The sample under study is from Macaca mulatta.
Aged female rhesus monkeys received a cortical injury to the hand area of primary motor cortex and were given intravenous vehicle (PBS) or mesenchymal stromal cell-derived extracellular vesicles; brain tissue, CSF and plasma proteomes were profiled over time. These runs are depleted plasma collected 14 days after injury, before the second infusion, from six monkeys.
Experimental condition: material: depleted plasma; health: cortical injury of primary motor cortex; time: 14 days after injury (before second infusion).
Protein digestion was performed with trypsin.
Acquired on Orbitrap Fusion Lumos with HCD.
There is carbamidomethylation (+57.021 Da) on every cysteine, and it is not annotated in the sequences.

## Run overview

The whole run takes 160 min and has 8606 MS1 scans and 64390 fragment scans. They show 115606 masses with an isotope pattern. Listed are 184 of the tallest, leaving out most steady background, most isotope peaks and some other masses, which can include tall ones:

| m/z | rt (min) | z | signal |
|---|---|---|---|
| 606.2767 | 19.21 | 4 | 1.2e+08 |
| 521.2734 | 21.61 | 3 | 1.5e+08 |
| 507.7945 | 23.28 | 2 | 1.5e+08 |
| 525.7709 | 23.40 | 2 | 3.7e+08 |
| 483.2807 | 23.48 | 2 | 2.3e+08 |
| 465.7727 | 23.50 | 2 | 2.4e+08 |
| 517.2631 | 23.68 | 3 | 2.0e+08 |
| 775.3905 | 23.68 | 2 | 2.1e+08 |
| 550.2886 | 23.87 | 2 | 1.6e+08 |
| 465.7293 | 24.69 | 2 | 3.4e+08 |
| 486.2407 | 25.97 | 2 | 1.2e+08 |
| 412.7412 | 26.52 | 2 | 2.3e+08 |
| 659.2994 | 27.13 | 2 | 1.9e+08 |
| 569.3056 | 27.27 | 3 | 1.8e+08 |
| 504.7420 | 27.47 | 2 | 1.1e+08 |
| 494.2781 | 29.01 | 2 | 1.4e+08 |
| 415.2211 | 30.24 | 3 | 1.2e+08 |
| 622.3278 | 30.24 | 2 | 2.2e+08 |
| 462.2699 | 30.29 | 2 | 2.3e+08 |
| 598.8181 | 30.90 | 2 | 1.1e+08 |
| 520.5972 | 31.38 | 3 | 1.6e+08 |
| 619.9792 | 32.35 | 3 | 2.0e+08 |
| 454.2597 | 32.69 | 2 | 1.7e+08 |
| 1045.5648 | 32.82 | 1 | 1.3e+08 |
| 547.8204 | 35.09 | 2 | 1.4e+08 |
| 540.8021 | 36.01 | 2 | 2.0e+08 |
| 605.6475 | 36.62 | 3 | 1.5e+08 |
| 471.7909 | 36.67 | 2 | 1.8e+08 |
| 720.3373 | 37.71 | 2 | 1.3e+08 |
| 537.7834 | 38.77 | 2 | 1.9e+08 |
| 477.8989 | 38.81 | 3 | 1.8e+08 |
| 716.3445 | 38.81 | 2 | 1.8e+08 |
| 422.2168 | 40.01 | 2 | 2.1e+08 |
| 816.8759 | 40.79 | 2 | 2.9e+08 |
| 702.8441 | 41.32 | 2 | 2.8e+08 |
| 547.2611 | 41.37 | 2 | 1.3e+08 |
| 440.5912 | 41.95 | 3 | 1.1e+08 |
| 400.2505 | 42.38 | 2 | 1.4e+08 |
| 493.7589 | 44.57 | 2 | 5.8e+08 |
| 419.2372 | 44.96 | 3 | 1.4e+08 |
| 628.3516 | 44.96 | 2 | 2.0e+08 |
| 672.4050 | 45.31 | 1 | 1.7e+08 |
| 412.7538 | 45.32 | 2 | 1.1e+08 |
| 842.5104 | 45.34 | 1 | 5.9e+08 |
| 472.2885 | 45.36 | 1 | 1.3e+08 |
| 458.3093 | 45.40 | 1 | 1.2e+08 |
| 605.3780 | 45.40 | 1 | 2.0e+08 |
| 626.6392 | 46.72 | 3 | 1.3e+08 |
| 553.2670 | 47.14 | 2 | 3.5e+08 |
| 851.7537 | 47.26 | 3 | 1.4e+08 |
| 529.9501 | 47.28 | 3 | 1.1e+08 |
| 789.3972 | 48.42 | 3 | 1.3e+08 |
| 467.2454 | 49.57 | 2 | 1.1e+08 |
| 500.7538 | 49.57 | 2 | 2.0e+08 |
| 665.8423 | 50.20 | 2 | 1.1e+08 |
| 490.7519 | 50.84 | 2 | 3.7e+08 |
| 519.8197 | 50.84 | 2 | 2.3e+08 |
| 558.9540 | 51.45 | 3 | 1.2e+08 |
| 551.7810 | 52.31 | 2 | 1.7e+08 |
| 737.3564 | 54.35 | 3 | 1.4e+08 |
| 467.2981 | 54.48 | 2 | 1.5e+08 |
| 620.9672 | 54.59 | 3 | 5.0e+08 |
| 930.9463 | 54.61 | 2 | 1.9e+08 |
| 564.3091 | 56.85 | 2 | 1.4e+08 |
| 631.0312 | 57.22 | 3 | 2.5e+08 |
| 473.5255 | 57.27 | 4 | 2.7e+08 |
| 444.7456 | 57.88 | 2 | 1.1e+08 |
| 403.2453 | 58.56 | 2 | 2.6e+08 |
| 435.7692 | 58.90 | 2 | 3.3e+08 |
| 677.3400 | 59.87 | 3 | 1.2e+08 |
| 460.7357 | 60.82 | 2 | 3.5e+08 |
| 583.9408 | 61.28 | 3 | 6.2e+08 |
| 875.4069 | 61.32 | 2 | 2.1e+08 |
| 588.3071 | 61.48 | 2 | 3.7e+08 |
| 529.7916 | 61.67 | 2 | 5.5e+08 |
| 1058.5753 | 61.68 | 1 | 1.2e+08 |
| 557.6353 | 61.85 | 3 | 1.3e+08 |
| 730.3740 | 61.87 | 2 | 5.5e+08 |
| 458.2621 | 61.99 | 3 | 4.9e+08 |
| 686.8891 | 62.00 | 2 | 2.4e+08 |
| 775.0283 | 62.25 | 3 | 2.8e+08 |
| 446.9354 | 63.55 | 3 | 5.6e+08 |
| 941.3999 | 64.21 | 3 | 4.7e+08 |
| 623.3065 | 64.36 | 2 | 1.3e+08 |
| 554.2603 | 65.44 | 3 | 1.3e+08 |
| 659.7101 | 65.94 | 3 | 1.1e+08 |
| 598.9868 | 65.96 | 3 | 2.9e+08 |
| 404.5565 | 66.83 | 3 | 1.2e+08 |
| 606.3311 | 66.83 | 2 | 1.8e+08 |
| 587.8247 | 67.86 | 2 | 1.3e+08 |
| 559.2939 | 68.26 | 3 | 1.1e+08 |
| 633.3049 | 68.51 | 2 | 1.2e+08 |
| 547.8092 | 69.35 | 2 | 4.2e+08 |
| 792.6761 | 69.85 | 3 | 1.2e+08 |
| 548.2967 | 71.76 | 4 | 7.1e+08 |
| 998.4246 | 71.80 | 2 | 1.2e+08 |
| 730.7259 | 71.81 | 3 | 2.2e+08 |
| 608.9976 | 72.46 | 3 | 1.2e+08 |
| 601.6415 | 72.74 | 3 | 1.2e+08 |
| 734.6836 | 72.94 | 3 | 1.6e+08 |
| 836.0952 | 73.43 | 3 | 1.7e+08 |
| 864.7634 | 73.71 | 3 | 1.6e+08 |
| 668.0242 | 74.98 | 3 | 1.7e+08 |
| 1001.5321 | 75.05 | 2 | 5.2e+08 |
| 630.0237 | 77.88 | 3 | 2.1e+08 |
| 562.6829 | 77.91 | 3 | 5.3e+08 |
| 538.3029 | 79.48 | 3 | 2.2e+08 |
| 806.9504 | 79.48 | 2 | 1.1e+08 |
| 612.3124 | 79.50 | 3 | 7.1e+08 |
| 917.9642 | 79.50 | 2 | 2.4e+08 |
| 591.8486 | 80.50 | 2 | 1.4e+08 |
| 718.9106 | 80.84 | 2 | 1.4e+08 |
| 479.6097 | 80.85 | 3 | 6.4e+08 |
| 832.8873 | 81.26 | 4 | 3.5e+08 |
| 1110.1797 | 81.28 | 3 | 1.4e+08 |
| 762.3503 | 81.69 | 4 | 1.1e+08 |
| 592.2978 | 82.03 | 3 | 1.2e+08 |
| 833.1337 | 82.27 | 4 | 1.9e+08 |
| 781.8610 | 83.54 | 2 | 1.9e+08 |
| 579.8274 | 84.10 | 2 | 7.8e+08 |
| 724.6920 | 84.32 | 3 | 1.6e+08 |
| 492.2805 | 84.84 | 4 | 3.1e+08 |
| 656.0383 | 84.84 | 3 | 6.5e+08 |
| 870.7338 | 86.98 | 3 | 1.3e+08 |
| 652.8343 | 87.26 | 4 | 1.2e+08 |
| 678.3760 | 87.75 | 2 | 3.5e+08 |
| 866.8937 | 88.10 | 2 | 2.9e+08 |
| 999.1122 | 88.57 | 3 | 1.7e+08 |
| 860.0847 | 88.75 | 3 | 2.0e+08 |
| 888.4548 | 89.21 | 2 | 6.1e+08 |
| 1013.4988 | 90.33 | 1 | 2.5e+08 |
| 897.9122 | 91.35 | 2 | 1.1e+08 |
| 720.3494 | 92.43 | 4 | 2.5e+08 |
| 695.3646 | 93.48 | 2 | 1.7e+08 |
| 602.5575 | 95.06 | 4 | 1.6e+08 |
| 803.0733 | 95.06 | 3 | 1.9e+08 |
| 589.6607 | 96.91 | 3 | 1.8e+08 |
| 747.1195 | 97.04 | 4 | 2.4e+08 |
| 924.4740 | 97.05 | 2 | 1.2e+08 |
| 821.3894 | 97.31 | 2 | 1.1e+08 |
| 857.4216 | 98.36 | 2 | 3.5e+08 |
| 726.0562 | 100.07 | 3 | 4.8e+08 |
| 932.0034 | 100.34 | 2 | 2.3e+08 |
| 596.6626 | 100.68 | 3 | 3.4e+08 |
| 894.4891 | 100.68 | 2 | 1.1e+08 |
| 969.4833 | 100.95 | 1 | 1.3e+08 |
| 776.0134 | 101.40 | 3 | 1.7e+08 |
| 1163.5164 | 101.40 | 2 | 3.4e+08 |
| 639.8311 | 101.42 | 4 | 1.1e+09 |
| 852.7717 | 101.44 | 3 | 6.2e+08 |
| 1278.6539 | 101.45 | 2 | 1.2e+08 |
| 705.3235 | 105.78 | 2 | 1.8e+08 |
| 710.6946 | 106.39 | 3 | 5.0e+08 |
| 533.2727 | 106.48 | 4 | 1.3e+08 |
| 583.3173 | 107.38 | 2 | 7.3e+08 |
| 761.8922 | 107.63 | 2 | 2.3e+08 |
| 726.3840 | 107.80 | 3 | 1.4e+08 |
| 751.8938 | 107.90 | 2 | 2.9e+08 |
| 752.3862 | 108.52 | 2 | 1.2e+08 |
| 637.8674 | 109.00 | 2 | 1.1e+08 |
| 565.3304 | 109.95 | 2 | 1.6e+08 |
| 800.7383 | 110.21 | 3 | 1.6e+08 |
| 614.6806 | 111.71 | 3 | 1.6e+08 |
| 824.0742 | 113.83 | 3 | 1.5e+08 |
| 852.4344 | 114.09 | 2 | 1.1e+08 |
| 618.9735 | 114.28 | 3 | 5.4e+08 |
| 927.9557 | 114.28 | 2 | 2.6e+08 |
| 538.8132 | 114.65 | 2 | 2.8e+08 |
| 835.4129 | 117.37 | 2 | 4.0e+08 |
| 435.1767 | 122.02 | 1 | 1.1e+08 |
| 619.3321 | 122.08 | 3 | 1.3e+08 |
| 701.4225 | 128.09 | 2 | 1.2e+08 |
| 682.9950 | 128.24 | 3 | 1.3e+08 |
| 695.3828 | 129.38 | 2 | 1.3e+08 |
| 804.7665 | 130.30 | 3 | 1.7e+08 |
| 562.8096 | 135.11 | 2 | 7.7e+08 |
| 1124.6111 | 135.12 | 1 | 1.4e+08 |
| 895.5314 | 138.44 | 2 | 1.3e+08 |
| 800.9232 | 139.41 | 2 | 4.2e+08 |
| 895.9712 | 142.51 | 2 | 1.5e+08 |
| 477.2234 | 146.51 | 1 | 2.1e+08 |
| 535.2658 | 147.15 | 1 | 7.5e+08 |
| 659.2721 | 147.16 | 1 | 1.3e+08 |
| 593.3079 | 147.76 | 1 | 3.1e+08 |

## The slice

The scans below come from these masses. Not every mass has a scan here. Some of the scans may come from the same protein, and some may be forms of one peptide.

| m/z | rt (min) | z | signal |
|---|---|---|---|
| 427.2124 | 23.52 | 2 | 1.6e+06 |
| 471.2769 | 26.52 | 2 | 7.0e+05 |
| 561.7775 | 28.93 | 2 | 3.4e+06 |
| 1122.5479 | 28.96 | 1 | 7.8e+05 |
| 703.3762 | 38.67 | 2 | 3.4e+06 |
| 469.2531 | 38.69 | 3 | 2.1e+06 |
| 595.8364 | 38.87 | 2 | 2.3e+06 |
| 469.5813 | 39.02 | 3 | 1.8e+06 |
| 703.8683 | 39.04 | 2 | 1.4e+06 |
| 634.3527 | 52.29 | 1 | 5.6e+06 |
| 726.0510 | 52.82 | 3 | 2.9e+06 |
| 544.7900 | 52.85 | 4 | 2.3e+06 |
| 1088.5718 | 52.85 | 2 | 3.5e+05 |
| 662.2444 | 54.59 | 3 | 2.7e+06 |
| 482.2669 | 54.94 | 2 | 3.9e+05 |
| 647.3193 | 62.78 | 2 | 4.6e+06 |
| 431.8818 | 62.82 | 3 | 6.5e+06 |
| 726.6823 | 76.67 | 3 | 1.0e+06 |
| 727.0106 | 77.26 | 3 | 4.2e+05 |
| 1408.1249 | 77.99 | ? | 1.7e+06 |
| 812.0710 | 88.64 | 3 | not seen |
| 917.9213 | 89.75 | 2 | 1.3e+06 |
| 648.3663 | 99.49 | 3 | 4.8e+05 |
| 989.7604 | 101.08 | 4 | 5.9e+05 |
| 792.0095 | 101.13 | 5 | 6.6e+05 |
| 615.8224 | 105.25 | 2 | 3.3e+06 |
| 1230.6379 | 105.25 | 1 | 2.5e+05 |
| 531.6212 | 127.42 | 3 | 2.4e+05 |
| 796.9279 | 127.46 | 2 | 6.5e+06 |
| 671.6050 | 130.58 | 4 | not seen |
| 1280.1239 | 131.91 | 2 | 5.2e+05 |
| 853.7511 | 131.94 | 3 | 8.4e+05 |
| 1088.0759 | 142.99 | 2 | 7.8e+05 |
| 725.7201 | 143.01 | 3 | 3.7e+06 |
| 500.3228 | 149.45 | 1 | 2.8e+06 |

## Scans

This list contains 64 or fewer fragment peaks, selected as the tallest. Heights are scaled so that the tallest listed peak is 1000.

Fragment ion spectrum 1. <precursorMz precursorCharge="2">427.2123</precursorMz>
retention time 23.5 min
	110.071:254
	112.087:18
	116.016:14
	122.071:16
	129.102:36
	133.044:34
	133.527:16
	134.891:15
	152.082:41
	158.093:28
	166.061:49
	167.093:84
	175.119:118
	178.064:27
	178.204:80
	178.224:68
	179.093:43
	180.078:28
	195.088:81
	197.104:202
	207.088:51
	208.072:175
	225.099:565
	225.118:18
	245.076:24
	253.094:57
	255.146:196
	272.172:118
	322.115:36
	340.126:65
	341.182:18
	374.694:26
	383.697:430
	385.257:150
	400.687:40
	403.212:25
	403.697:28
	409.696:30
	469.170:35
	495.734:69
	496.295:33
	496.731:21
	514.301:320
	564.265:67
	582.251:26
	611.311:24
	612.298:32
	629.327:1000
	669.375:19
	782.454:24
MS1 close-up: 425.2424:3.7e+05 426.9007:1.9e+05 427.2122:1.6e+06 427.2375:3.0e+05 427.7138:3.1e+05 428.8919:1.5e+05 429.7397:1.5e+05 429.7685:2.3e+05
Peak labels:
y1 +R 175.119
y2 +P 272.172
y3 +L 385.257
y4 +E 514.301
y5 +D 629.327
y6^2 +H 383.697
b2 +SH 225.099
b3 +D 340.126
b4 +E 469.170
b5 +L 582.251
y1-NH3 158.093
y2-NH3 255.146
y5-H2O 611.311
y5-NH3 612.298
y6-H2O^2 374.694
b2-H2O 207.088
b3-H2O 322.115
a2 197.104
int. DE 245.076
int. HD 253.094
imm. H 110.071
imm. R-NH3 112.087
Likeliest peptide: SHDELPR
Match confidence: 0.99
Protein: Apolipoprotein B-100 (APOB, F7CEU1)

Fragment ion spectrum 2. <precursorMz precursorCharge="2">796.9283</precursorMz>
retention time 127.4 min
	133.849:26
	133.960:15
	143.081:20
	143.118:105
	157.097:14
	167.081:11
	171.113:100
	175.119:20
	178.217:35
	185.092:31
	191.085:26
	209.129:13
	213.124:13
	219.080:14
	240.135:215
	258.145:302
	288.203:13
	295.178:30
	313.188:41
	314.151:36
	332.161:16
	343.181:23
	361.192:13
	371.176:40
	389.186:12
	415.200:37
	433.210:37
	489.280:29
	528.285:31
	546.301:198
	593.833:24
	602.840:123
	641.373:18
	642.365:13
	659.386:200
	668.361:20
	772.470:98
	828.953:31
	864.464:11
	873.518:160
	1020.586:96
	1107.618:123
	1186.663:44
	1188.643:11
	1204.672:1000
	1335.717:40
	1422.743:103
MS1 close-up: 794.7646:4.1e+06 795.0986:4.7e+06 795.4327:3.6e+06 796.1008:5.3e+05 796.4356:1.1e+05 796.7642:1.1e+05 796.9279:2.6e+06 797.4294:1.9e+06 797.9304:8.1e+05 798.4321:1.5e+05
Peak labels:
y1 +R 175.119
y2 +I 288.203
y4 +SN 489.280
y5 +G 546.301
y6 +L 659.386
y7 +I 772.470
y8 +T 873.518
y9 +F 1020.586
y10 +S 1107.618
y11 +P 1204.672
y11^2 602.840
y12 +M 1335.717
y12^2 668.361
y13 +S 1422.743
b2 +AV 171.113
b3 +S 258.145
b4 +M 389.186
y6-H2O 641.373
y6-NH3 642.365
y11-H2O 1186.663
y11-H2O^2 593.833
b3-H2O 240.135
b4-H2O 371.176
a2 143.118
a4 361.192
int. PS-CO 157.097
int. PS-H2O 167.081
int. PS 185.092
int. SM-CO 191.085
int. SM 219.080
int. PSF-H2O 314.151
int. PSF 332.161
int. VSMP 415.200
int. PSFT 433.210
Likeliest peptide: AVSMPSFTILGSNIR
Match confidence: 0.99
Protein: Apolipoprotein B-100 (APOB, F7CEU1)

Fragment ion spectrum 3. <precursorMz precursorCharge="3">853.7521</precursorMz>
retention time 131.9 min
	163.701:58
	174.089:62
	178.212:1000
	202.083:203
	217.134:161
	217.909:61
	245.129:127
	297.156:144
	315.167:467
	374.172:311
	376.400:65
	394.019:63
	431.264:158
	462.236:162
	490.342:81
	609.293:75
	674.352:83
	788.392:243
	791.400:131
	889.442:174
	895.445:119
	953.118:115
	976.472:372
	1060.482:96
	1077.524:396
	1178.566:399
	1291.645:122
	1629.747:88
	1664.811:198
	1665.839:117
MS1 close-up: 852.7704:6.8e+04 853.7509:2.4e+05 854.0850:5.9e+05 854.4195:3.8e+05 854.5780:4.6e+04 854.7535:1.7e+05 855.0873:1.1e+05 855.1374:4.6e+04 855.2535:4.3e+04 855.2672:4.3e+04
Peak labels:
y4 431.264
y6 +NE 674.352
y7 +N 788.392
y8 +T 889.442
y9 +S 976.472
y10 +T 1077.524
y11 +T 1178.566
y12 +I 1291.645
y15 +PFE 1664.811
b2 +NS 202.083
b3 +L 315.167
b4 +F 462.236
b8 895.445
y10-NH3 1060.482
b3-H2O 297.156
a2 174.089
int. PF-CO 217.134
int. PF 245.129
int. PFE 374.172
Likeliest peptide: NSLFFSAQPFEITTSTNNEGNLK
Match confidence: 0.99
Protein: Apolipoprotein B-100 (APOB, F7CEU1)

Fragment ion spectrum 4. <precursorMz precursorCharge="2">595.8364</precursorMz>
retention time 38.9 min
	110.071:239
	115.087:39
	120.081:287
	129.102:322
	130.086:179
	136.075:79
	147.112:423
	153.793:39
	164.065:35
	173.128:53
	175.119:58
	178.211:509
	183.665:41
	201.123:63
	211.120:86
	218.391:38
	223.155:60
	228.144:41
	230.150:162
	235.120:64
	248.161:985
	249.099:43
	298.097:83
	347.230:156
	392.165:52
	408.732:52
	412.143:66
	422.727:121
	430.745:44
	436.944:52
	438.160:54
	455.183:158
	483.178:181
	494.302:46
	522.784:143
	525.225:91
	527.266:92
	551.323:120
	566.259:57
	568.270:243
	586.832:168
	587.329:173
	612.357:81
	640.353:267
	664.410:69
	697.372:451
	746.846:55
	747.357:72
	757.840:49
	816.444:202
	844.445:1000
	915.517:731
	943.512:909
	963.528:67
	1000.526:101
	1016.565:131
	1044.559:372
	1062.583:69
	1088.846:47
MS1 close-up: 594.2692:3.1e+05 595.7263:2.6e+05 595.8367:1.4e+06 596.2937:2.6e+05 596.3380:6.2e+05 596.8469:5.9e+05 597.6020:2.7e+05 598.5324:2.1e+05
Peak labels:
y1 +K 147.112
y2 +T 248.161
y3 +V 347.230
y4 +F 494.302
y5 +G 551.323
y6 +L 664.410
y9 +NNA 963.528
b2 +AR 228.144
b5 +NNA 527.266
b6 +L 640.353
b7 +G 697.372
b8 +F 844.445
b8^2 422.727
b9 +V 943.512
b10 +T 1044.559
b10^2 522.784
y1-H2O 129.102
y1-NH3 130.086
y2-H2O 230.150
b2-NH3 211.120
a6 612.357
a8 816.444
a9 915.517
a10 1016.565
precursor-H2O^2 586.832
precursor-NH3^2 587.329
int. VT-CO 173.128
int. VT 201.123
imm. F 120.081
Likeliest peptide: ARNNALGFVTK
Match confidence: 0.99
Protein: Apolipoprotein B-100 (APOB, F7CEU1)

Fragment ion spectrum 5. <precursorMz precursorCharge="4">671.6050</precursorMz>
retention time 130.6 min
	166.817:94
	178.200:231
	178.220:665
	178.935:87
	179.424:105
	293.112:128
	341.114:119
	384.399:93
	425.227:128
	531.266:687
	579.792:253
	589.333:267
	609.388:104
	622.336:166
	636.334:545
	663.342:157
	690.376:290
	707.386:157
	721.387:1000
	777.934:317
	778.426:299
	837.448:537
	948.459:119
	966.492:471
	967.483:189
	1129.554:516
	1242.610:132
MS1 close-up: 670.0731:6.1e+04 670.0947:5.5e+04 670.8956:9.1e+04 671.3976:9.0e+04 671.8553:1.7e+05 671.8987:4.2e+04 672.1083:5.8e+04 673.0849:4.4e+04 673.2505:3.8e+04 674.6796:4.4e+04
Peak labels:
y5 589.333
y6 +T 690.376
y7 +F 837.448
y8 +E 966.492
y9 +Y 1129.554
b9^2 531.266
b10^2 +P 579.792
b11^2 +L 636.334
b13^2 +AV 721.387
b14^2 +L 777.934
b12-NH3^2 663.342
int. YE 293.112
Likeliest peptide: NTHRHSITNPLAVLYEFTSQNIK
Match confidence: 0.90
Protein: Apolipoprotein B-100 (APOB, F7CEU1)

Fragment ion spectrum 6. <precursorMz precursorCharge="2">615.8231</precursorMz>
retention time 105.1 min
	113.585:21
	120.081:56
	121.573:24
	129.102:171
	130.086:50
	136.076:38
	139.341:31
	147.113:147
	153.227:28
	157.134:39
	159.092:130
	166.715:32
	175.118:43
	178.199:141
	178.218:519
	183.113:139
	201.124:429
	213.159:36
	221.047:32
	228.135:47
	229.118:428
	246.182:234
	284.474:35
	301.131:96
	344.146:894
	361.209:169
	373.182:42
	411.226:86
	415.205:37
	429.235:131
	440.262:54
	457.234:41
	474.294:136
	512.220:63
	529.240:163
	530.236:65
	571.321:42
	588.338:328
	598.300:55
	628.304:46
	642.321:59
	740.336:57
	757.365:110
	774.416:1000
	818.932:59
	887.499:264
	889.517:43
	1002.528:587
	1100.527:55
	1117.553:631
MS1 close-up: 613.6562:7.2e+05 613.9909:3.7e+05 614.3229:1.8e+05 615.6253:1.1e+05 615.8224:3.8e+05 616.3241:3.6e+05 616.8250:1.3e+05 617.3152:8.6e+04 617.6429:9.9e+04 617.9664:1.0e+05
Peak labels:
y1 +K 147.113
y2 +V 246.182
y3 +D 361.209
y4 +L 474.294
y5 +N 588.338
y6 +W 774.416
y7 +I 887.499
y8 +D 1002.528
y9 +D 1117.553
b2 +ID 229.118
b3 +D 344.146
b4 +I 457.234
y1-H2O 129.102
y1-NH3 130.086
y9-NH3 1100.527
a2 201.124
a4 429.235
int. NL 228.135
int. WN 301.131
int. DIWN 529.240
imm. W 159.092
Likeliest peptide: IDDIWNLDVK
Match confidence: 0.99
Protein: Apolipoprotein B-100 (APOB, F7CEU1)

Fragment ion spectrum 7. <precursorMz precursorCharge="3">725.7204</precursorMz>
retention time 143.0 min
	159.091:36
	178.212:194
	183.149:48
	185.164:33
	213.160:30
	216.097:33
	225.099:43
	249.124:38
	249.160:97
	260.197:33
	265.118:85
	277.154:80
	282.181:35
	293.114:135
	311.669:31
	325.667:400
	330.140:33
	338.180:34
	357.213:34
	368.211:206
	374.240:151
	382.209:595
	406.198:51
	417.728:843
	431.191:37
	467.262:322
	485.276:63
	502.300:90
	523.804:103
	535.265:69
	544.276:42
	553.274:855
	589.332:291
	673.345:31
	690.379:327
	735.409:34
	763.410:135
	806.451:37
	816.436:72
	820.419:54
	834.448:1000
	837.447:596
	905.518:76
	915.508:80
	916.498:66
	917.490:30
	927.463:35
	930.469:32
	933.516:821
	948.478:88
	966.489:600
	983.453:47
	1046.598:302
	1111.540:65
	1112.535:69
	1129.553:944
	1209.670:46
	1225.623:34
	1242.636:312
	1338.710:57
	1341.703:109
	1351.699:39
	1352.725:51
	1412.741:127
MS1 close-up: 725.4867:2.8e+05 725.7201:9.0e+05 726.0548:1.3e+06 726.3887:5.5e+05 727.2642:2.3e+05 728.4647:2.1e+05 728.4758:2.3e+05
Compared with scan 5, this peptide measures about 508.25 Da lighter. Recurring here: scan 5's y5, y6, y7, y8 and y9. Moved by the same mass, divided by the ion's charge: that scan's b10^2 to 325.667 (b6^2 here), b11^2 to 382.209 (b7^2 here), b13^2 to 467.262 (b9^2 here), b14^2 to 523.804 (b10^2 here).
Peak labels:
y2 +IK 260.197
y3 +N 374.240
y4 +Q 502.300
y5 +S 589.332
y6 +T 690.379
y7 +F 837.447
y8 +E 966.489
y9 +Y 1129.553
y10 +L 1242.636
y11 +V 1341.703
y12 +A 1412.741
b2 +HS 225.099
b3 +I 338.180
b5 +TN 553.274
b6^2 +P 325.667
b7 +L 763.410
b7^2 382.209
b8 +A 834.448
b8^2 417.728
b9 +V 933.516
b9^2 467.262
b10 +L 1046.598
b10^2 523.804
b11 +Y 1209.670
b12 +E 1338.710
y3-NH3 357.213
y4-NH3 485.276
y6-NH3 673.345
y7-NH3 820.419
y8-H2O 948.478
y9-H2O 1111.540
y9-NH3 1112.535
b5-H2O 535.265
b8-H2O 816.436
b9-H2O 915.508
b9-NH3 916.498
a8 806.451
a9 905.518
int. VL-CO 185.164
int. VL 213.160
int. TN 216.097
int. FT 249.124
int. LY-CO 249.160
int. YE-CO 265.118
int. LY 277.154
int. PLA 282.181
int. YE 293.114
int. SQN 330.140
int. LYE 406.198
int. TSQN 431.191
Likeliest peptide: HSITNPLAVLYEFTSQNIK
Match confidence: 0.99
Protein: Apolipoprotein B-100 (APOB, F7CEU1)

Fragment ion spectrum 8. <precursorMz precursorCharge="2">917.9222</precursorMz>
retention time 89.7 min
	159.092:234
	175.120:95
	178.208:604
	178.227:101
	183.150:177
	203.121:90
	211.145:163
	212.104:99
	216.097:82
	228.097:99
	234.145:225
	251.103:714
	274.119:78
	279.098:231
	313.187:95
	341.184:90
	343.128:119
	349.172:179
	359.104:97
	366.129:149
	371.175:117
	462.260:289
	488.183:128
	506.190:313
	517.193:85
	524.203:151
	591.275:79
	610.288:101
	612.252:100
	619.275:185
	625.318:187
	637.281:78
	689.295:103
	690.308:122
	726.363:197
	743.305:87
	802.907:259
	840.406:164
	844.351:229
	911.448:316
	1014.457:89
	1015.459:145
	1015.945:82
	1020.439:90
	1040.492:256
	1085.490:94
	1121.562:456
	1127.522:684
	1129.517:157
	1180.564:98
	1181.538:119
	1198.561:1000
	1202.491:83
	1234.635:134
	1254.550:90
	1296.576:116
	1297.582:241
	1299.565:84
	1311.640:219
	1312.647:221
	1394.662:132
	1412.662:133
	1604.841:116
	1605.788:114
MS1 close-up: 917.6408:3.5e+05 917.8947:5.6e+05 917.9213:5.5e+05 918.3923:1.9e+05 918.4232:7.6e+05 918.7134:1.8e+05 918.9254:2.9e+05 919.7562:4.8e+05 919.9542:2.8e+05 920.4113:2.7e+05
Peak labels:
y2 +SK 234.145
y3 +N[Deamidated] 349.172
y4 +L 462.260
y5 +Y 625.318
y6 +T 726.363
y7 +N 840.406
y8 +A 911.448
y9 +E 1040.492
y10 +S 1127.522
y11 +A 1198.561
y12 +I 1311.640
b2 +DY 279.098
b3 +S 366.129
b5 +GT 524.203
b6 +I 637.281
y11-H2O 1180.564
y11-NH3 1181.538
y11-NH3^2 591.275
b5-H2O 506.190
b6-H2O 619.275
b7-H2O 690.308
a2 251.103
int. NT 216.097
y12+i 1312.647
Likeliest peptide: DYSGTIASEANTYLN[Deamidated]SK
Match confidence: 0.99
Protein: Apolipoprotein B-100 (APOB, F7CEU1)

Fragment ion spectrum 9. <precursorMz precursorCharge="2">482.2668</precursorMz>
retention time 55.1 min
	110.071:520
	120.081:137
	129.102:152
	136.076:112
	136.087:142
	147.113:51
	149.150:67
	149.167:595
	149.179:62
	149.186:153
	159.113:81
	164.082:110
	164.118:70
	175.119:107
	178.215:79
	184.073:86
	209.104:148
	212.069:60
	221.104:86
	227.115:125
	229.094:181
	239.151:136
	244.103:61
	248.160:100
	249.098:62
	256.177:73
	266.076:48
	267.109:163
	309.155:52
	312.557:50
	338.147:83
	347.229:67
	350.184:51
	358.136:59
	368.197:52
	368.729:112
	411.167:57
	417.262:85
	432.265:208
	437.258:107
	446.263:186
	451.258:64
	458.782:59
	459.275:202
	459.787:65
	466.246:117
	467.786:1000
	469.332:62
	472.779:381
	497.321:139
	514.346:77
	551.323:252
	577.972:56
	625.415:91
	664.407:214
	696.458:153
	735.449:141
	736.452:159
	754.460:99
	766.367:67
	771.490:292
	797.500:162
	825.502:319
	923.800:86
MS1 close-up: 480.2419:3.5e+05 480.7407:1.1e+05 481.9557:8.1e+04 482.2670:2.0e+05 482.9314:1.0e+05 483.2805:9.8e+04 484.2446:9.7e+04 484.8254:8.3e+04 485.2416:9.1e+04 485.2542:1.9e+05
Compared with scan 4, the neutral mass is about 227.14 Da lighter. Shared peaks include scan 4's y1, y2, y3, y5 and y6.
Peak labels:
y1 +K 147.113
y2 +T 248.160
y3 +V 347.229
y5 +GF 551.323
y6 +L 664.407
y7 +A 735.449
b2 +NN 229.094
y1-H2O 129.102
b2-NH3 212.069
imm. F 120.081
Likeliest peptide: NNALGFVTK
Match confidence: 0.90
Protein: Apolipoprotein B-100 (APOB, F7CEU1)

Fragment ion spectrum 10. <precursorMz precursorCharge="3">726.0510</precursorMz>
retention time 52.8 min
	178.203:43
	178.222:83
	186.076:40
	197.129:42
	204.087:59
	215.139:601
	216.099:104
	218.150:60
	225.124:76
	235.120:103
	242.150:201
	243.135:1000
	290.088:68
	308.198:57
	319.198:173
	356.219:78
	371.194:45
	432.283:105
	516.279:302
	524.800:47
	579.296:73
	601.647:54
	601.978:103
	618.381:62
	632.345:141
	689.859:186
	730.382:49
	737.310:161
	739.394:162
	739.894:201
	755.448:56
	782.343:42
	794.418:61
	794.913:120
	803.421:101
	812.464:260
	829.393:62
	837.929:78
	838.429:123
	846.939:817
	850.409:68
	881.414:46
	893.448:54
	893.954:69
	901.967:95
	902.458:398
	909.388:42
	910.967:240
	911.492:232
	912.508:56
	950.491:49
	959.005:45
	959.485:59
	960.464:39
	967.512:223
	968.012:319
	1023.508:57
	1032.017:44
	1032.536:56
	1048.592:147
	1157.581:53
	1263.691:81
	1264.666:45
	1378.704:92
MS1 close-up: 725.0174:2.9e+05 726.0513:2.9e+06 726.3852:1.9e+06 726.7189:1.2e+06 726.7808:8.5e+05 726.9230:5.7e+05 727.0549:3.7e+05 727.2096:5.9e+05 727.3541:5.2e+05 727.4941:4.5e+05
Peak labels:
y2 +AK 218.150
y3 +T 319.198
y4 +L 432.283
y6 +SV 618.381
y7 +H 755.448
y8 +G 812.464
y10 +HV 1048.592
y10^2 524.800
y12 +SQ 1263.691
y12^2 632.345
y13 +D 1378.704
y13^2 689.859
y14^2 +V 739.394
y15^2 +Q 803.421
y16^2 +S 846.939
y17^2 +Q 910.967
y18^2 +I 967.512
b2 +LE 243.135
b3 +I 356.219
y14-H2O^2 730.382
y15-H2O^2 794.418
y15-NH3^2 794.913
y16-H2O^2 837.929
y16-NH3^2 838.429
y17-H2O^2 901.967
y17-NH3^2 902.458
y18-NH3^2 959.005
b2-H2O 225.124
a2 215.139
int. QS 216.099
int. IQ 242.150
int. EIQ 371.194
y14^2+i 739.894
y18^2+i 968.012
Likeliest peptide: LEIQSQVDSQHVGHSVLTAK
Match confidence: 0.99
Protein: Apolipoprotein B-100 (APOB, F7CEU1)

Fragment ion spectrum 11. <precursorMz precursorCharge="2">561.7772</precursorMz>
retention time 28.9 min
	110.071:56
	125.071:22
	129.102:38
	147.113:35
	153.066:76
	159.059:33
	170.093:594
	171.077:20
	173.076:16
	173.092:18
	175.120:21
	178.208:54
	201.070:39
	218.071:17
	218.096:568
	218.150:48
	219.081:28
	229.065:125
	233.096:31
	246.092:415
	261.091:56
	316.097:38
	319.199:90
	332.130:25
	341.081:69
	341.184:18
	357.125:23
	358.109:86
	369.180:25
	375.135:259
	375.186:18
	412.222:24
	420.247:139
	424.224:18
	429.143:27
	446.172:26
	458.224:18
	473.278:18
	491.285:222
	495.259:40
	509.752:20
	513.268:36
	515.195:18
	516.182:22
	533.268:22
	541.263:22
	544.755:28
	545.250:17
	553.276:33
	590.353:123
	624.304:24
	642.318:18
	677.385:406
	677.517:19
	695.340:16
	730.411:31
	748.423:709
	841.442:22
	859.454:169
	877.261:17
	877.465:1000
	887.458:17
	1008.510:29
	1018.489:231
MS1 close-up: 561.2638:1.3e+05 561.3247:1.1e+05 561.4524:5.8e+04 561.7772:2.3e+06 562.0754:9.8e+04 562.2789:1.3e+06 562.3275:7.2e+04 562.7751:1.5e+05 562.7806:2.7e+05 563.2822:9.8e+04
Peak labels:
y1 +K 147.113
y2 +A 218.150
y3 +T 319.199
y4 +T 420.247
y5 +A 491.285
y6 +V 590.353
y7 +S 677.385
y8 +A 748.423
y9 +E 877.465
y10 +M 1008.510
b2 +NM 246.092
b3 +E 375.135
b4 +A 446.172
y1-H2O 129.102
y5-H2O 473.278
y8-H2O 730.411
y9-H2O 859.454
b2-NH3 229.065
b3-H2O 357.125
b3-NH3 358.109
b4-NH3 429.143
b5-H2O 515.195
b5-NH3 516.182
a2 218.096
int. AT 173.092
int. ME-CO 233.096
int. ME 261.091
int. MEA 332.130
Likeliest peptide: NMEASVATTAK
Match confidence: 0.99
Protein: Apolipoprotein B-100 (APOB, F7CEU1)

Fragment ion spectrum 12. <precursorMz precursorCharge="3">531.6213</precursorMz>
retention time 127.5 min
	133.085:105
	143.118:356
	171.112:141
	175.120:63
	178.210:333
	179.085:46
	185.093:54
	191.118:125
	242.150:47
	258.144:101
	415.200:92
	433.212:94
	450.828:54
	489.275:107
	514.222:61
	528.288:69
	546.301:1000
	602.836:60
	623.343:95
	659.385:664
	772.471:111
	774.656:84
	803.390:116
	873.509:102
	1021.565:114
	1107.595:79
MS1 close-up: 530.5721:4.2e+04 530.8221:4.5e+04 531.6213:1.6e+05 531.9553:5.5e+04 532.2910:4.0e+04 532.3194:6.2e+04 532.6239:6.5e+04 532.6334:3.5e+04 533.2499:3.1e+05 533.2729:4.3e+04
The same neutral mass as scan 2, at another charge and at about the same time. The peaks in common include that scan's y1, y4, y5, y6, y7, y8, y10 and y11^2.
Peak labels:
y1 +R 175.120
y4 +SNI 489.275
y5 +G 546.301
y6 +L 659.385
y7 +I 772.471
y8 +T 873.509
y10 +SF 1107.595
y11^2 +P 602.836
b2 +AV 171.112
b3 +S 258.144
y5-H2O 528.288
b8-H2O 803.390
a2 143.118
int. PS 185.093
int. VSMP 415.200
Likeliest peptide: AVSMPSFTILGSNIR
Match confidence: 0.99
Protein: Apolipoprotein B-100 (APOB, F7CEU1)

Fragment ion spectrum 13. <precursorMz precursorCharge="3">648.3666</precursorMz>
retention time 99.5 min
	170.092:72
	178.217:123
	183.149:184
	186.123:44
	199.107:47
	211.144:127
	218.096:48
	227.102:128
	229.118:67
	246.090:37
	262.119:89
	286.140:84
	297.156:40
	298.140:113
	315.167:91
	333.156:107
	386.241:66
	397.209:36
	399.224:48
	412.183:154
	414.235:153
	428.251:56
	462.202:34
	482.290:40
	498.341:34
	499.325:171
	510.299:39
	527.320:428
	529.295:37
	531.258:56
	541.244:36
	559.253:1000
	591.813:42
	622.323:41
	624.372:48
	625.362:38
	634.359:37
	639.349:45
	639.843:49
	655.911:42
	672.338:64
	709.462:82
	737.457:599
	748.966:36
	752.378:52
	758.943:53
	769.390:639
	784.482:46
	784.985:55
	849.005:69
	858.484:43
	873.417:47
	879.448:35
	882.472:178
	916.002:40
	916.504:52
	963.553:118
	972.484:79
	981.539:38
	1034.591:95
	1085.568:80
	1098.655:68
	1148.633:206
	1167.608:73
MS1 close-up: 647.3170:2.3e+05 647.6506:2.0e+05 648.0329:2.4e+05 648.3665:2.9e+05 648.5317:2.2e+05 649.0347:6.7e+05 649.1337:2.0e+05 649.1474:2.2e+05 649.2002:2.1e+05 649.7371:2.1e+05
Peak labels:
y4 498.341
y12^2 655.911
y14^2 +SV 748.966
y15^2 +A 784.482
y16^2 +E 849.005
b2 +NM 246.090
a2 218.096
y15^2+i 784.985
Likeliest peptide: NMEASVATTAKVQIPILR picked at isotope +1
Match confidence: 0.50
Competing matches: another sequence or form (prob. 0.50)
Protein: Apolipoprotein B-100 (APOB, F7CEU1), if the peptide is right

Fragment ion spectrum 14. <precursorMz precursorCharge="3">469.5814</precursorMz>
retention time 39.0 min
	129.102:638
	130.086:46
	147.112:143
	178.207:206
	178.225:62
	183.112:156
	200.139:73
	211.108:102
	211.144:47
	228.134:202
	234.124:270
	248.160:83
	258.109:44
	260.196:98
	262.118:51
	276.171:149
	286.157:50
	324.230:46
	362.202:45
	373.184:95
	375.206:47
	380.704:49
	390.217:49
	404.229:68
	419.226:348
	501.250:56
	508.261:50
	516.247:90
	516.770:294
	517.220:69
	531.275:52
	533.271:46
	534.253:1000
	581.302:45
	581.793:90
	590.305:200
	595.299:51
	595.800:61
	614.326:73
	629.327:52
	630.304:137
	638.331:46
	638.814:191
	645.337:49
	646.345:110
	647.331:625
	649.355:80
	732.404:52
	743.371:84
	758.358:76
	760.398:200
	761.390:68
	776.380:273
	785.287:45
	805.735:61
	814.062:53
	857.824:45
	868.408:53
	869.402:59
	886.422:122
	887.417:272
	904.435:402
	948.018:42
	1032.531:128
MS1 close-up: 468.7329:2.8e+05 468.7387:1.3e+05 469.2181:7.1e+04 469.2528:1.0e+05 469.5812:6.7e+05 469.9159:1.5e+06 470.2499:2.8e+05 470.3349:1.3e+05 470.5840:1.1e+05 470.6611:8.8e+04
Peak labels:
y1 +K 147.112
y2 +T 248.160
y3 +N 362.202
y4 +G 419.226
y5 +N[Deamidated] 534.253
y6 +L 647.331
y7 +E 776.380
y8 +Q 904.435
y9 +K 1032.531
y9^2 516.770
y10^2 +F 590.305
b2 +IN 228.134
b3 +F 375.206
b6 +KQE 760.398
b6^2 380.704
y1-H2O 129.102
y1-NH3 130.086
y5-H2O 516.247
y5-NH3 517.220
y6-H2O 629.327
y6-NH3 630.304
y7-H2O 758.358
y8-H2O 886.422
y8-NH3 887.417
y9-NH3^2 508.261
y10-H2O^2 581.302
y10-NH3^2 581.793
y11-NH3^2 638.814
b2-NH3 211.108
b5-NH3 614.326
b6-NH3 743.371
a2 200.139
a6 732.404
int. NF-CO 234.124
int. QE 258.109
int. NF 262.118
int. FK 276.171
int. NFK 390.217
int. FKQ 404.229
int. FKQE 533.271
Likeliest peptide: INFKQELN[Deamidated]GNTK
Match confidence: 0.99
Protein: Apolipoprotein B-100 (APOB, F7CEU1)

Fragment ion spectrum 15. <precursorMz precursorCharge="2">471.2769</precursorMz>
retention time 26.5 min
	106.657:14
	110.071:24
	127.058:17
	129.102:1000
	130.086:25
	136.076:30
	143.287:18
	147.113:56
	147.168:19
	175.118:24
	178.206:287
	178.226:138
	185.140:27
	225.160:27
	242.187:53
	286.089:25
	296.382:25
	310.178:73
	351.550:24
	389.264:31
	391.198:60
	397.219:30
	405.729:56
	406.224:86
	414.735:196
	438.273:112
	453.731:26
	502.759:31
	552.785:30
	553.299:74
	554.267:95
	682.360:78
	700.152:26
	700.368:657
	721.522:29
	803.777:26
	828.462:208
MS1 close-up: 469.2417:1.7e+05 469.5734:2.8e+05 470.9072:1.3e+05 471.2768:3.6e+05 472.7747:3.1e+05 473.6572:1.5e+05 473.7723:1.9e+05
Peak labels:
y1 +K 147.113
y2 +Y 310.178
y3 +K 438.273
y4 +D 553.299
y5 +F 700.368
y6 +K 828.462
y6^2 414.735
b2 +IK 242.187
y1-H2O 129.102
y1-NH3 130.086
y5-H2O 682.360
y6-H2O^2 405.729
y6-NH3^2 406.224
b2-NH3 225.160
int. KFD 391.198
int. FDKY 554.267
imm. Y 136.076
Likeliest peptide: IKFDKYK
Match confidence: 0.99
Protein: Apolipoprotein B-100 (APOB, F7CEU1)

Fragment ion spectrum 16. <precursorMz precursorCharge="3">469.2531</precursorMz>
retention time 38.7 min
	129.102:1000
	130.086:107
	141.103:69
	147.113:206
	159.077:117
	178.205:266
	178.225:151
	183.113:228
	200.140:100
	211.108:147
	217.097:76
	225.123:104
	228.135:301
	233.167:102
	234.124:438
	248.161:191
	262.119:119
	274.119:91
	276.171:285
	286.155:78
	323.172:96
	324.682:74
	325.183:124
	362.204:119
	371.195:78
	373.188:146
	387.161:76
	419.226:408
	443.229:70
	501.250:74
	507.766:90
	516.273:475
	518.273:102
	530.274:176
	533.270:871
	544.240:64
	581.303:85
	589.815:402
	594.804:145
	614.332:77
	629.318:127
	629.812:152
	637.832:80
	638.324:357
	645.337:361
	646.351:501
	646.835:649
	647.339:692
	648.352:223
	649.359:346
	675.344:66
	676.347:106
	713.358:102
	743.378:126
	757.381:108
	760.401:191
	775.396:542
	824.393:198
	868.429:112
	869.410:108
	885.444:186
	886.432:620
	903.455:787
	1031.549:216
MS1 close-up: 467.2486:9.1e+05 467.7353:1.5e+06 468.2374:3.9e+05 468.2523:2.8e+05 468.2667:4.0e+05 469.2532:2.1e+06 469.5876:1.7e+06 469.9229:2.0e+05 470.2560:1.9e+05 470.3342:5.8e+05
Relative to scan 14, this peptide measures about 0.98 Da lighter. Shared peaks include that scan's b2, b6, y1, y2, y3 and y4. Shifted by that mass: that scan's y5 to 533.270, y6 to 646.351, y7 to 775.396, y8 to 903.455, y9 to 1031.549.
Peak labels:
y1 +K 147.113
y2 +T 248.161
y3 +N 362.204
y4 +G 419.226
y5 +N 533.270
y6 +L 646.351
y7 +E 775.396
y8 +Q 903.455
y9 +K 1031.549
y9^2 516.273
y10^2 +F 589.815
y11^2 +N 646.835
b2 +IN 228.135
b6 760.401
y1-H2O 129.102
y1-NH3 130.086
y7-H2O 757.381
y8-H2O 885.444
y8-NH3 886.432
y8-H2O^2 443.229
y9-NH3^2 507.766
y10-NH3^2 581.303
y11-H2O^2 637.832
y11-NH3^2 638.324
b2-NH3 211.108
b5-NH3 614.332
b6-NH3 743.378
a2 200.140
int. NF-CO 234.124
int. NF 262.119
int. FK 276.171
int. QEL 371.195
int. NGNT 387.161
int. NFKQ 518.273
y11^2+i 647.339
Likeliest peptide: INFKQELNGNTK
Match confidence: 0.99
Protein: Apolipoprotein B-100 (APOB, F7CEU1)

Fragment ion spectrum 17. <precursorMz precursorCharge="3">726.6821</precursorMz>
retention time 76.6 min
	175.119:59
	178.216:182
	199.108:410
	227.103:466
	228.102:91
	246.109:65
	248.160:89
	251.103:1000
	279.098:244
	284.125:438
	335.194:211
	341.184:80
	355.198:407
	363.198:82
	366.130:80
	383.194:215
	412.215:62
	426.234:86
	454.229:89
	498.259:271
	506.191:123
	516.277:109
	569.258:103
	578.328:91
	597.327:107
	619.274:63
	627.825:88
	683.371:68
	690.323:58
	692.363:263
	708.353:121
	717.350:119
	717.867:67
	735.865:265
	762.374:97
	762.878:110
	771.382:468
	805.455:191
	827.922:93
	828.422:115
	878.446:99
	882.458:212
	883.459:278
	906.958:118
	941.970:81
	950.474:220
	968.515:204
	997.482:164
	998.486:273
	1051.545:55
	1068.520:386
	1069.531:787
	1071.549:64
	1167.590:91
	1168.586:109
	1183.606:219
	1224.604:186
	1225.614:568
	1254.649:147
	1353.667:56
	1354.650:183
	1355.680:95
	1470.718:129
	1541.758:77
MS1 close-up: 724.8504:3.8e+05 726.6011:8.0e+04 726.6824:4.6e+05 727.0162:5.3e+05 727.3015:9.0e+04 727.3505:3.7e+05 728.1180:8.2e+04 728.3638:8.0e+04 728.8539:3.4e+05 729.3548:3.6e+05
Compared with scan 8, the neutral mass is about 343.19 Da heavier. Shared peaks include scan 8's b2 and b3. Moved by the same mass: scan 8's y3 to 692.363 (y6 here), y4 to 805.455 (y7 here), y5 to 968.515 (y8 here), y7 to 1183.606 (y10 here), y8 to 1254.649 (y11 here).
Peak labels:
y1 +R 175.119
y3 +ST 363.198
y5 +SK 578.328
y6 +N 692.363
y7 +L 805.455
y8 +Y 968.515
y10 +NT 1183.606
y11 +A 1254.649
y11^2 627.825
y13 +SE 1470.718
y13^2 735.865
y14 +A 1541.758
y14^2 771.382
y15^2 +I 827.922
y16^2 +T 878.446
y17^2 +G 906.958
y18^2 +S 950.474
b2 +DY 279.098
b3 +S 366.130
y9-H2O 1051.545
y14-H2O^2 762.374
y18-NH3^2 941.970
b5-H2O 506.191
b6-H2O 619.274
a2 251.103
int. SGT 246.109
y14-H2O^2+i 762.878
y15^2+i 828.422
Likeliest peptide: DYSGTIASEANTYLNSKSTR
Match confidence: 0.99
Protein: Apolipoprotein B-100 (APOB, F7CEU1)

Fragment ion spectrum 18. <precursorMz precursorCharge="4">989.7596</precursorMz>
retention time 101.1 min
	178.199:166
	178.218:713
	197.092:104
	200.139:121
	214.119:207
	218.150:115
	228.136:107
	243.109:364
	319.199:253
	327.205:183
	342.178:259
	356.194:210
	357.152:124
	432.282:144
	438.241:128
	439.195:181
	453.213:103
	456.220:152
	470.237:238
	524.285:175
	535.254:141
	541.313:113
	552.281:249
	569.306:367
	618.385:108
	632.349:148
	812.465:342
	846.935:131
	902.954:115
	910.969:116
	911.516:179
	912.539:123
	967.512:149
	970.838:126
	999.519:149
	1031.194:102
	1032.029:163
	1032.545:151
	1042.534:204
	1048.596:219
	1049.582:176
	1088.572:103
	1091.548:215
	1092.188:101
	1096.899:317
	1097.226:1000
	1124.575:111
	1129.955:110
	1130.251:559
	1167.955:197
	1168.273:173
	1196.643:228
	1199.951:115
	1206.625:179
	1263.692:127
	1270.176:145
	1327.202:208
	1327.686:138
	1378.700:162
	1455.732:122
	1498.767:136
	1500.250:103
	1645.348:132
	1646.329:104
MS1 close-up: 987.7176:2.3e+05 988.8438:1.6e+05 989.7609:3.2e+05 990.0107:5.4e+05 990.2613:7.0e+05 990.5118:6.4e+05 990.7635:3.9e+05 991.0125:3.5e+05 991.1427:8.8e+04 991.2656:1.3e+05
Against scan 10, this peptide measures about 1779.88 Da heavier. The peaks in common include scan 10's y8, y10, y12, y12^2, y13, y16^2, y17^2 and y18^2.
Peak labels:
y2 +AK 218.150
y3 +T 319.199
y4 +L 432.282
y6 +SV 618.385
y8 +GH 812.465
y10 +HV 1048.596
y12 +SQ 1263.692
y12^2 632.349
y13 +D 1378.700
y16^2 +SQV 846.935
y17^2 +Q 910.969
y18^2 +I 967.512
y19^2 +E 1032.029
y20^2 +L 1088.572
y28^2 1498.767
y28^3 999.519
y29^3 +E 1042.534
y30^3 +Y 1096.899
b2 +VN 214.119
b3 +Q 342.178
b4 +N 456.220
b5 +L 569.306
y2-H2O 200.139
b2-NH3 197.092
b4-NH3 439.195
b5-NH3 552.281
a5 541.313
int. NLV 327.205
int. QNL 356.194
int. NQN 357.152
int. NQNL 470.237
y30^3+i 1097.226
Likeliest peptide: VNQNLVYESGSLNFSKLEIQSQVDSQHVGHSVLTAK
Match confidence: 0.99
Protein: Apolipoprotein B-100 (APOB, F7CEU1)

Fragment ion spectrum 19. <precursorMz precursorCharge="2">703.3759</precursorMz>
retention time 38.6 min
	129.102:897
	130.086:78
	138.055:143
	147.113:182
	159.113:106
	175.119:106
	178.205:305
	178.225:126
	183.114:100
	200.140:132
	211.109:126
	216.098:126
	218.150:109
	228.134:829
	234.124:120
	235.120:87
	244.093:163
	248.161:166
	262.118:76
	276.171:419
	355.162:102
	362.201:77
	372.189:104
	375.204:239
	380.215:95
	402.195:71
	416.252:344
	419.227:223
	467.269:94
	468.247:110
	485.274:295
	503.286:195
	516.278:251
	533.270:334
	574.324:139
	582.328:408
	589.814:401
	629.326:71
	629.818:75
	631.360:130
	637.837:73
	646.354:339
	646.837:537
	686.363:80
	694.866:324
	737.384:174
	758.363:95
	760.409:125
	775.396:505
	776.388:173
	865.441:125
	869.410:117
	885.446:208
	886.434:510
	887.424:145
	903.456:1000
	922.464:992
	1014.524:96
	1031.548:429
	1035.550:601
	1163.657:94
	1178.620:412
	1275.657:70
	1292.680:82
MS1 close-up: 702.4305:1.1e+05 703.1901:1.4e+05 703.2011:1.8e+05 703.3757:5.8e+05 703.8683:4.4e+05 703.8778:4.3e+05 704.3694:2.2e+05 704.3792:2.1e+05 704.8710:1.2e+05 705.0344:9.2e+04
The same neutral mass as scan 16, at another charge and at about the same time. Shared peaks include scan 16's y5, y6, y7, y8, y9, y9^2, y10^2 and y11^2.
Peak labels:
y1 +K 147.113
y2 +T 248.161
y3 +N 362.201
y4 +G 419.227
y5 +N 533.270
y6 +L 646.354
y7 +E 775.396
y8 +Q 903.456
y9 +K 1031.548
y9^2 516.278
y10 +F 1178.620
y10^2 589.814
y11^2 +N 646.837
b2 +IN 228.134
b3 +F 375.204
b5 +KQ 631.360
b6 +E 760.409
y1-H2O 129.102
y1-NH3 130.086
y4-NH3 402.195
y6-NH3 629.326
y7-NH3 758.363
y8-H2O 885.446
y8-NH3 886.434
y9-NH3 1014.524
y11-H2O^2 637.837
b2-NH3 211.109
b6-NH3^2 372.189
a2 200.140
precursor-NH3^2 694.866
int. NT 216.098
int. NF-CO 234.124
int. NF 262.118
int. FK 276.171
Likeliest peptide: INFKQELNGNTK
Match confidence: 0.99
Protein: Apolipoprotein B-100 (APOB, F7CEU1)

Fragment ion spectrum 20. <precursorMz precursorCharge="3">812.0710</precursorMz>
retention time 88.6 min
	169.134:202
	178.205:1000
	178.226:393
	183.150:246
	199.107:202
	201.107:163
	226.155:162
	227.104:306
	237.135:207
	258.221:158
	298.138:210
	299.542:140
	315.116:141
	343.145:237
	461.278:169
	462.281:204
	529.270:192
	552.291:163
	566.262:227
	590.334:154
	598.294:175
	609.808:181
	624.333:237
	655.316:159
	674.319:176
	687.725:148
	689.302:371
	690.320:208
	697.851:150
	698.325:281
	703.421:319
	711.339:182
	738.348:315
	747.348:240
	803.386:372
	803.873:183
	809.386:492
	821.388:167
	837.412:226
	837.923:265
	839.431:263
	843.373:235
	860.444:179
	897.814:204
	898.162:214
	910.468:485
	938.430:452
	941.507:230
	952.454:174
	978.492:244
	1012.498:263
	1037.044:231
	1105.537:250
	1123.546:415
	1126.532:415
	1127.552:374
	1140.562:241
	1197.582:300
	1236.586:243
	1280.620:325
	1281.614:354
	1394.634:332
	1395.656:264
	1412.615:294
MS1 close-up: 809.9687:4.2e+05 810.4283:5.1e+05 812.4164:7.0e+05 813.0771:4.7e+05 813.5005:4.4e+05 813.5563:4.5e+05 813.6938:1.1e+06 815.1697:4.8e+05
Peak labels:
y4 461.278
y5 +Y 624.333
y7 +NT 839.431
y8 +A 910.468
y10 +SE 1126.532
y11 +A 1197.582
b11 1123.546
b14^2 +IAS 697.851
b8-H2O 860.444
b11-H2O 1105.537
b12-H2O^2 609.808
Likeliest peptide: GSVLSRDYSGTIASEANTYLNSK picked at isotope +1
Match confidence: 0.90
Protein: Apolipoprotein B-100 (APOB, F7CEU1)

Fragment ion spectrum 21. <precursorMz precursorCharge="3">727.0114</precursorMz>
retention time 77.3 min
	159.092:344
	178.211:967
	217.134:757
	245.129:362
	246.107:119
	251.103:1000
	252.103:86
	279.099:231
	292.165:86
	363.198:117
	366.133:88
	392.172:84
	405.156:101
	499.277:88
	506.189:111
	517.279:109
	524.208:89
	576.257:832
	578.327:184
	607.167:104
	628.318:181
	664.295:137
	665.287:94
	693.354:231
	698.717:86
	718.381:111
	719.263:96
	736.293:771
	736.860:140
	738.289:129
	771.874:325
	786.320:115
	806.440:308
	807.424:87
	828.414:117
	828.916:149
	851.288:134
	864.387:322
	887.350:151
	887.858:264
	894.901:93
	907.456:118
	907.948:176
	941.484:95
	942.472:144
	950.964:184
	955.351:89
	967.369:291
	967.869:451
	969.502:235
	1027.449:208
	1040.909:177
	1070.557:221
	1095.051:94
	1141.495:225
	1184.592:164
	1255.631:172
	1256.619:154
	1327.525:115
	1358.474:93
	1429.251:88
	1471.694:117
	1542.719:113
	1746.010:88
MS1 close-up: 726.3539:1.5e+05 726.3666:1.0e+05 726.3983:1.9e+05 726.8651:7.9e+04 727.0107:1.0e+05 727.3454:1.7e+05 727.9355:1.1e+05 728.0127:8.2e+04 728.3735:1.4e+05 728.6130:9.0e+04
Against scan 17, this peptide measures about 0.99 Da heavier. Recurring here: that scan's b2, b3, y3 and y5. Shifted by that mass: scan 17's y6 to 693.354, y7 to 806.440, y8 to 969.502, y10 to 1184.592, y11 to 1255.631.
Peak labels:
y3 +STR 363.198
y5 +SK 578.327
y6 +N[Deamidated] 693.354
y7 +L 806.440
y8 +Y 969.502
y9 +T 1070.557
y10 +N 1184.592
y11 +A 1255.631
y11^2 628.318
y13 +SE 1471.694
y14 +A 1542.719
y14^2 771.874
y15^2 +I 828.414
y17^2 +GT 907.456
y18^2 +S 950.964
b2 +DY 279.099
b3 +S 366.133
b5 +GT 524.208
b5-H2O 506.189
a2 251.103
int. SGT 246.107
y15^2+i 828.916
Likeliest peptide: DYSGTIASEANTYLN[Deamidated]SKSTR
Match confidence: 0.99
Protein: Apolipoprotein B-100 (APOB, F7CEU1)

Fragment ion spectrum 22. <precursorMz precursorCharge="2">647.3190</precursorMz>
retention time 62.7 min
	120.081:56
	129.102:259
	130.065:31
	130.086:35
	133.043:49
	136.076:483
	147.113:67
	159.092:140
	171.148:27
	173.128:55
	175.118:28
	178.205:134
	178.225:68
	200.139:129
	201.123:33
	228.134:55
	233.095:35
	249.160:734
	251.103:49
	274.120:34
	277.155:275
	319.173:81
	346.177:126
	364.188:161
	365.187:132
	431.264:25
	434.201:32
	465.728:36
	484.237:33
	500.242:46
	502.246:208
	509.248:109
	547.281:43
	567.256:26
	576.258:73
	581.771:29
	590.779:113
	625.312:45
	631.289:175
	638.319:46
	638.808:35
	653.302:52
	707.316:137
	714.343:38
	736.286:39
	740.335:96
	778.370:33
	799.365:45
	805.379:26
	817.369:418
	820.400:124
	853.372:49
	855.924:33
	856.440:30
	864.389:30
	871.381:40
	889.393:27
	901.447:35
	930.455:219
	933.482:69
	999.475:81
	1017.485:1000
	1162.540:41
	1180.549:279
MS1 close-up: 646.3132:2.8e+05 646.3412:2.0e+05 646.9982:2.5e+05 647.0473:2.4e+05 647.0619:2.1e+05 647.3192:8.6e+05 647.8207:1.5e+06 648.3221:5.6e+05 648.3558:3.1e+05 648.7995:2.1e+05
Peak labels:
y1 +K 147.113
y3 +SM 365.187
y4 +H 502.246
y5 +E 631.289
y6 +W 817.369
y7 +L 930.455
y7^2 465.728
y8 +S 1017.485
y8^2 509.248
y9 +Y 1180.549
y9^2 590.779
b2 +IY 277.155
b3 +S 364.188
y1-H2O 129.102
y1-NH3 130.086
y4-H2O 484.237
y6-H2O 799.365
y8-H2O 999.475
y8-H2O^2 500.242
y9-H2O 1162.540
y9-H2O^2 581.771
b3-H2O 346.177
a2 249.160
precursor-H2O^2 638.319
precursor-NH3^2 638.808
int. SL-CO 173.128
int. SL 201.123
int. YS-H2O 233.095
int. YS 251.103
imm. Y 136.076
imm. W 159.092
Likeliest peptide: IYSLWEHSMK
Match confidence: 0.99
Protein: Apolipoprotein B-100 (APOB, F7CEU1)

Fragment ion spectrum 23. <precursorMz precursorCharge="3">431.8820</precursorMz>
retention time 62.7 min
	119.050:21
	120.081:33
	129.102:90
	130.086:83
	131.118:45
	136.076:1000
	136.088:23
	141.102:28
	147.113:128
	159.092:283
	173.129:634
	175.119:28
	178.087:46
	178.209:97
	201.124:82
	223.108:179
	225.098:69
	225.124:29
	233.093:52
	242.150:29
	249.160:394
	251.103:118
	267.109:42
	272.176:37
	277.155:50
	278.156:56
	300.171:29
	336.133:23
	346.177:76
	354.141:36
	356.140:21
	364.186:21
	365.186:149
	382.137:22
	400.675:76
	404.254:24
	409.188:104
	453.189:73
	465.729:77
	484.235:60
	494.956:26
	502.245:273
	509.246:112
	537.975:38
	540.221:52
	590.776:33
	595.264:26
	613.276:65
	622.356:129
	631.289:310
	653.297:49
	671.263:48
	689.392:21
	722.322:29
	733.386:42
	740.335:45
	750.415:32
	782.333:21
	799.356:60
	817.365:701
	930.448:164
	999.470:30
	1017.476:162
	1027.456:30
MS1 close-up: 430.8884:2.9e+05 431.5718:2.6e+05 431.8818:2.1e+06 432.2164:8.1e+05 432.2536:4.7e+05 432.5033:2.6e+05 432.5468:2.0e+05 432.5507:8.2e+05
Same neutral mass as scan 22, at another charge and at about the same time. Recurring here: scan 22's y4, y5, y6, y7, y7^2, y8, y8^2 and y9^2.
Peak labels:
y1 +K 147.113
y2 +M 278.156
y3 +S 365.186
y4 +H 502.245
y5 +E 631.289
y6 +W 817.365
y6^2 409.188
y7 +L 930.448
y7^2 465.729
y8 +S 1017.476
y8^2 509.246
y9^2 +Y 590.776
b2 +IY 277.155
b3 +S 364.186
y1-H2O 129.102
y1-NH3 130.086
y4-H2O 484.235
y5-H2O 613.276
y6-H2O 799.356
y6-NH3^2 400.675
y8-H2O 999.470
b3-H2O 346.177
a2 249.160
int. SL-CO 173.129
int. SL 201.124
int. YS-CO 223.108
int. HS 225.098
int. YS-H2O 233.093
int. YS 251.103
int. EH 267.109
int. LW-CO 272.176
int. LW 300.171
int. EHS-H2O 336.133
int. EHS 354.141
int. HSM 356.140
int. WEH 453.189
int. WEHS 540.221
imm. Y 136.076
imm. W 159.092
Likeliest peptide: IYSLWEHSMK
Match confidence: 0.99
Protein: Apolipoprotein B-100 (APOB, F7CEU1)

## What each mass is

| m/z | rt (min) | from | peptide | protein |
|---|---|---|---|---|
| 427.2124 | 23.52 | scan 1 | SHDELPR | APOB |
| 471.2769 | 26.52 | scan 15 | IKFDKYK | APOB |
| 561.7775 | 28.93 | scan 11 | NMEASVATTAK | APOB |
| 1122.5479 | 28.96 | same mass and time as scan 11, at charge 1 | NMEASVATTAK | APOB |
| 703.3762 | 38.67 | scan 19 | INFKQELNGNTK | APOB |
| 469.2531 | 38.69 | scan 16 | INFKQELNGNTK | APOB |
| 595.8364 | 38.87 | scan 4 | ARNNALGFVTK | APOB |
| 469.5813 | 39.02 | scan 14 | INFKQELN[Deamidated]GNTK | APOB |
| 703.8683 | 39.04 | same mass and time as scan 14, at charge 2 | INFKQELN[Deamidated]GNTK | APOB |
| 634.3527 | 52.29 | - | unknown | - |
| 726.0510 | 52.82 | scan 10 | LEIQSQVDSQHVGHSVLTAK | APOB |
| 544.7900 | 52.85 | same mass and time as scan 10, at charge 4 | LEIQSQVDSQHVGHSVLTAK | APOB |
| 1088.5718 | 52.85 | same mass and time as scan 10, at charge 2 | LEIQSQVDSQHVGHSVLTAK | APOB |
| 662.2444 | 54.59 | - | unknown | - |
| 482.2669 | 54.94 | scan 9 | NNALGFVTK | APOB |
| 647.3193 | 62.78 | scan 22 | IYSLWEHSMK | APOB |
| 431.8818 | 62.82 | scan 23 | IYSLWEHSMK | APOB |
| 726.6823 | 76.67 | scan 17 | DYSGTIASEANTYLNSKSTR | APOB |
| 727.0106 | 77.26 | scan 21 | DYSGTIASEANTYLN[Deamidated]SKSTR | APOB |
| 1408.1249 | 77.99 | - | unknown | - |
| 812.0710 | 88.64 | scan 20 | GSVLSRDYSGTIASEANTYLNSK picked at isotope +1 | APOB |
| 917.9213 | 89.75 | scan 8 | DYSGTIASEANTYLN[Deamidated]SK | APOB |
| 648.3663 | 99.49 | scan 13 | NMEASVATTAKVQIPILR picked at isotope +1 (uncertain) | APOB, if the peptide is right |
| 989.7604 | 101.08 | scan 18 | VNQNLVYESGSLNFSKLEIQSQVDSQHVGHSVLTAK | APOB |
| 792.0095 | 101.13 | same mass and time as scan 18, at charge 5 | VNQNLVYESGSLNFSKLEIQSQVDSQHVGHSVLTAK | APOB |
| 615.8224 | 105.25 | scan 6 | IDDIWNLDVK | APOB |
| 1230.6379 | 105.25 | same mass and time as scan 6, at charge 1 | IDDIWNLDVK | APOB |
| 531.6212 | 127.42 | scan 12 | AVSMPSFTILGSNIR | APOB |
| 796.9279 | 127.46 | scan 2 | AVSMPSFTILGSNIR | APOB |
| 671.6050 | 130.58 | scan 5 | NTHRHSITNPLAVLYEFTSQNIK | APOB |
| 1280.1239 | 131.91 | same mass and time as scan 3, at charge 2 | NSLFFSAQPFEITTSTNNEGNLK | APOB |
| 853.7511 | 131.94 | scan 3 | NSLFFSAQPFEITTSTNNEGNLK | APOB |
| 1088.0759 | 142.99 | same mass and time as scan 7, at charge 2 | HSITNPLAVLYEFTSQNIK | APOB |
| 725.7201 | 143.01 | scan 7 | HSITNPLAVLYEFTSQNIK | APOB |
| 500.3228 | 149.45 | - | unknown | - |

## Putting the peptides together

- Scans 1, 2, 3, 4, 5, 6, 7, 8, 9, 10, 11, 12, 14, 15, 16, 17, 18, 19, 20, 21, 22 and 23: 17 peptides of Apolipoprotein B-100 (APOB, F7CEU1). These scans cover residues 2966-3001, 3031-3053, 3176-3198, 3207-3217, 3224-3230, 3234-3240, 3273-3287, 3416-3426, 3434-3445, 3498-3523, 3534-3543 and 3555-3564 of its 4555 residues. Scan 13 may belong here too.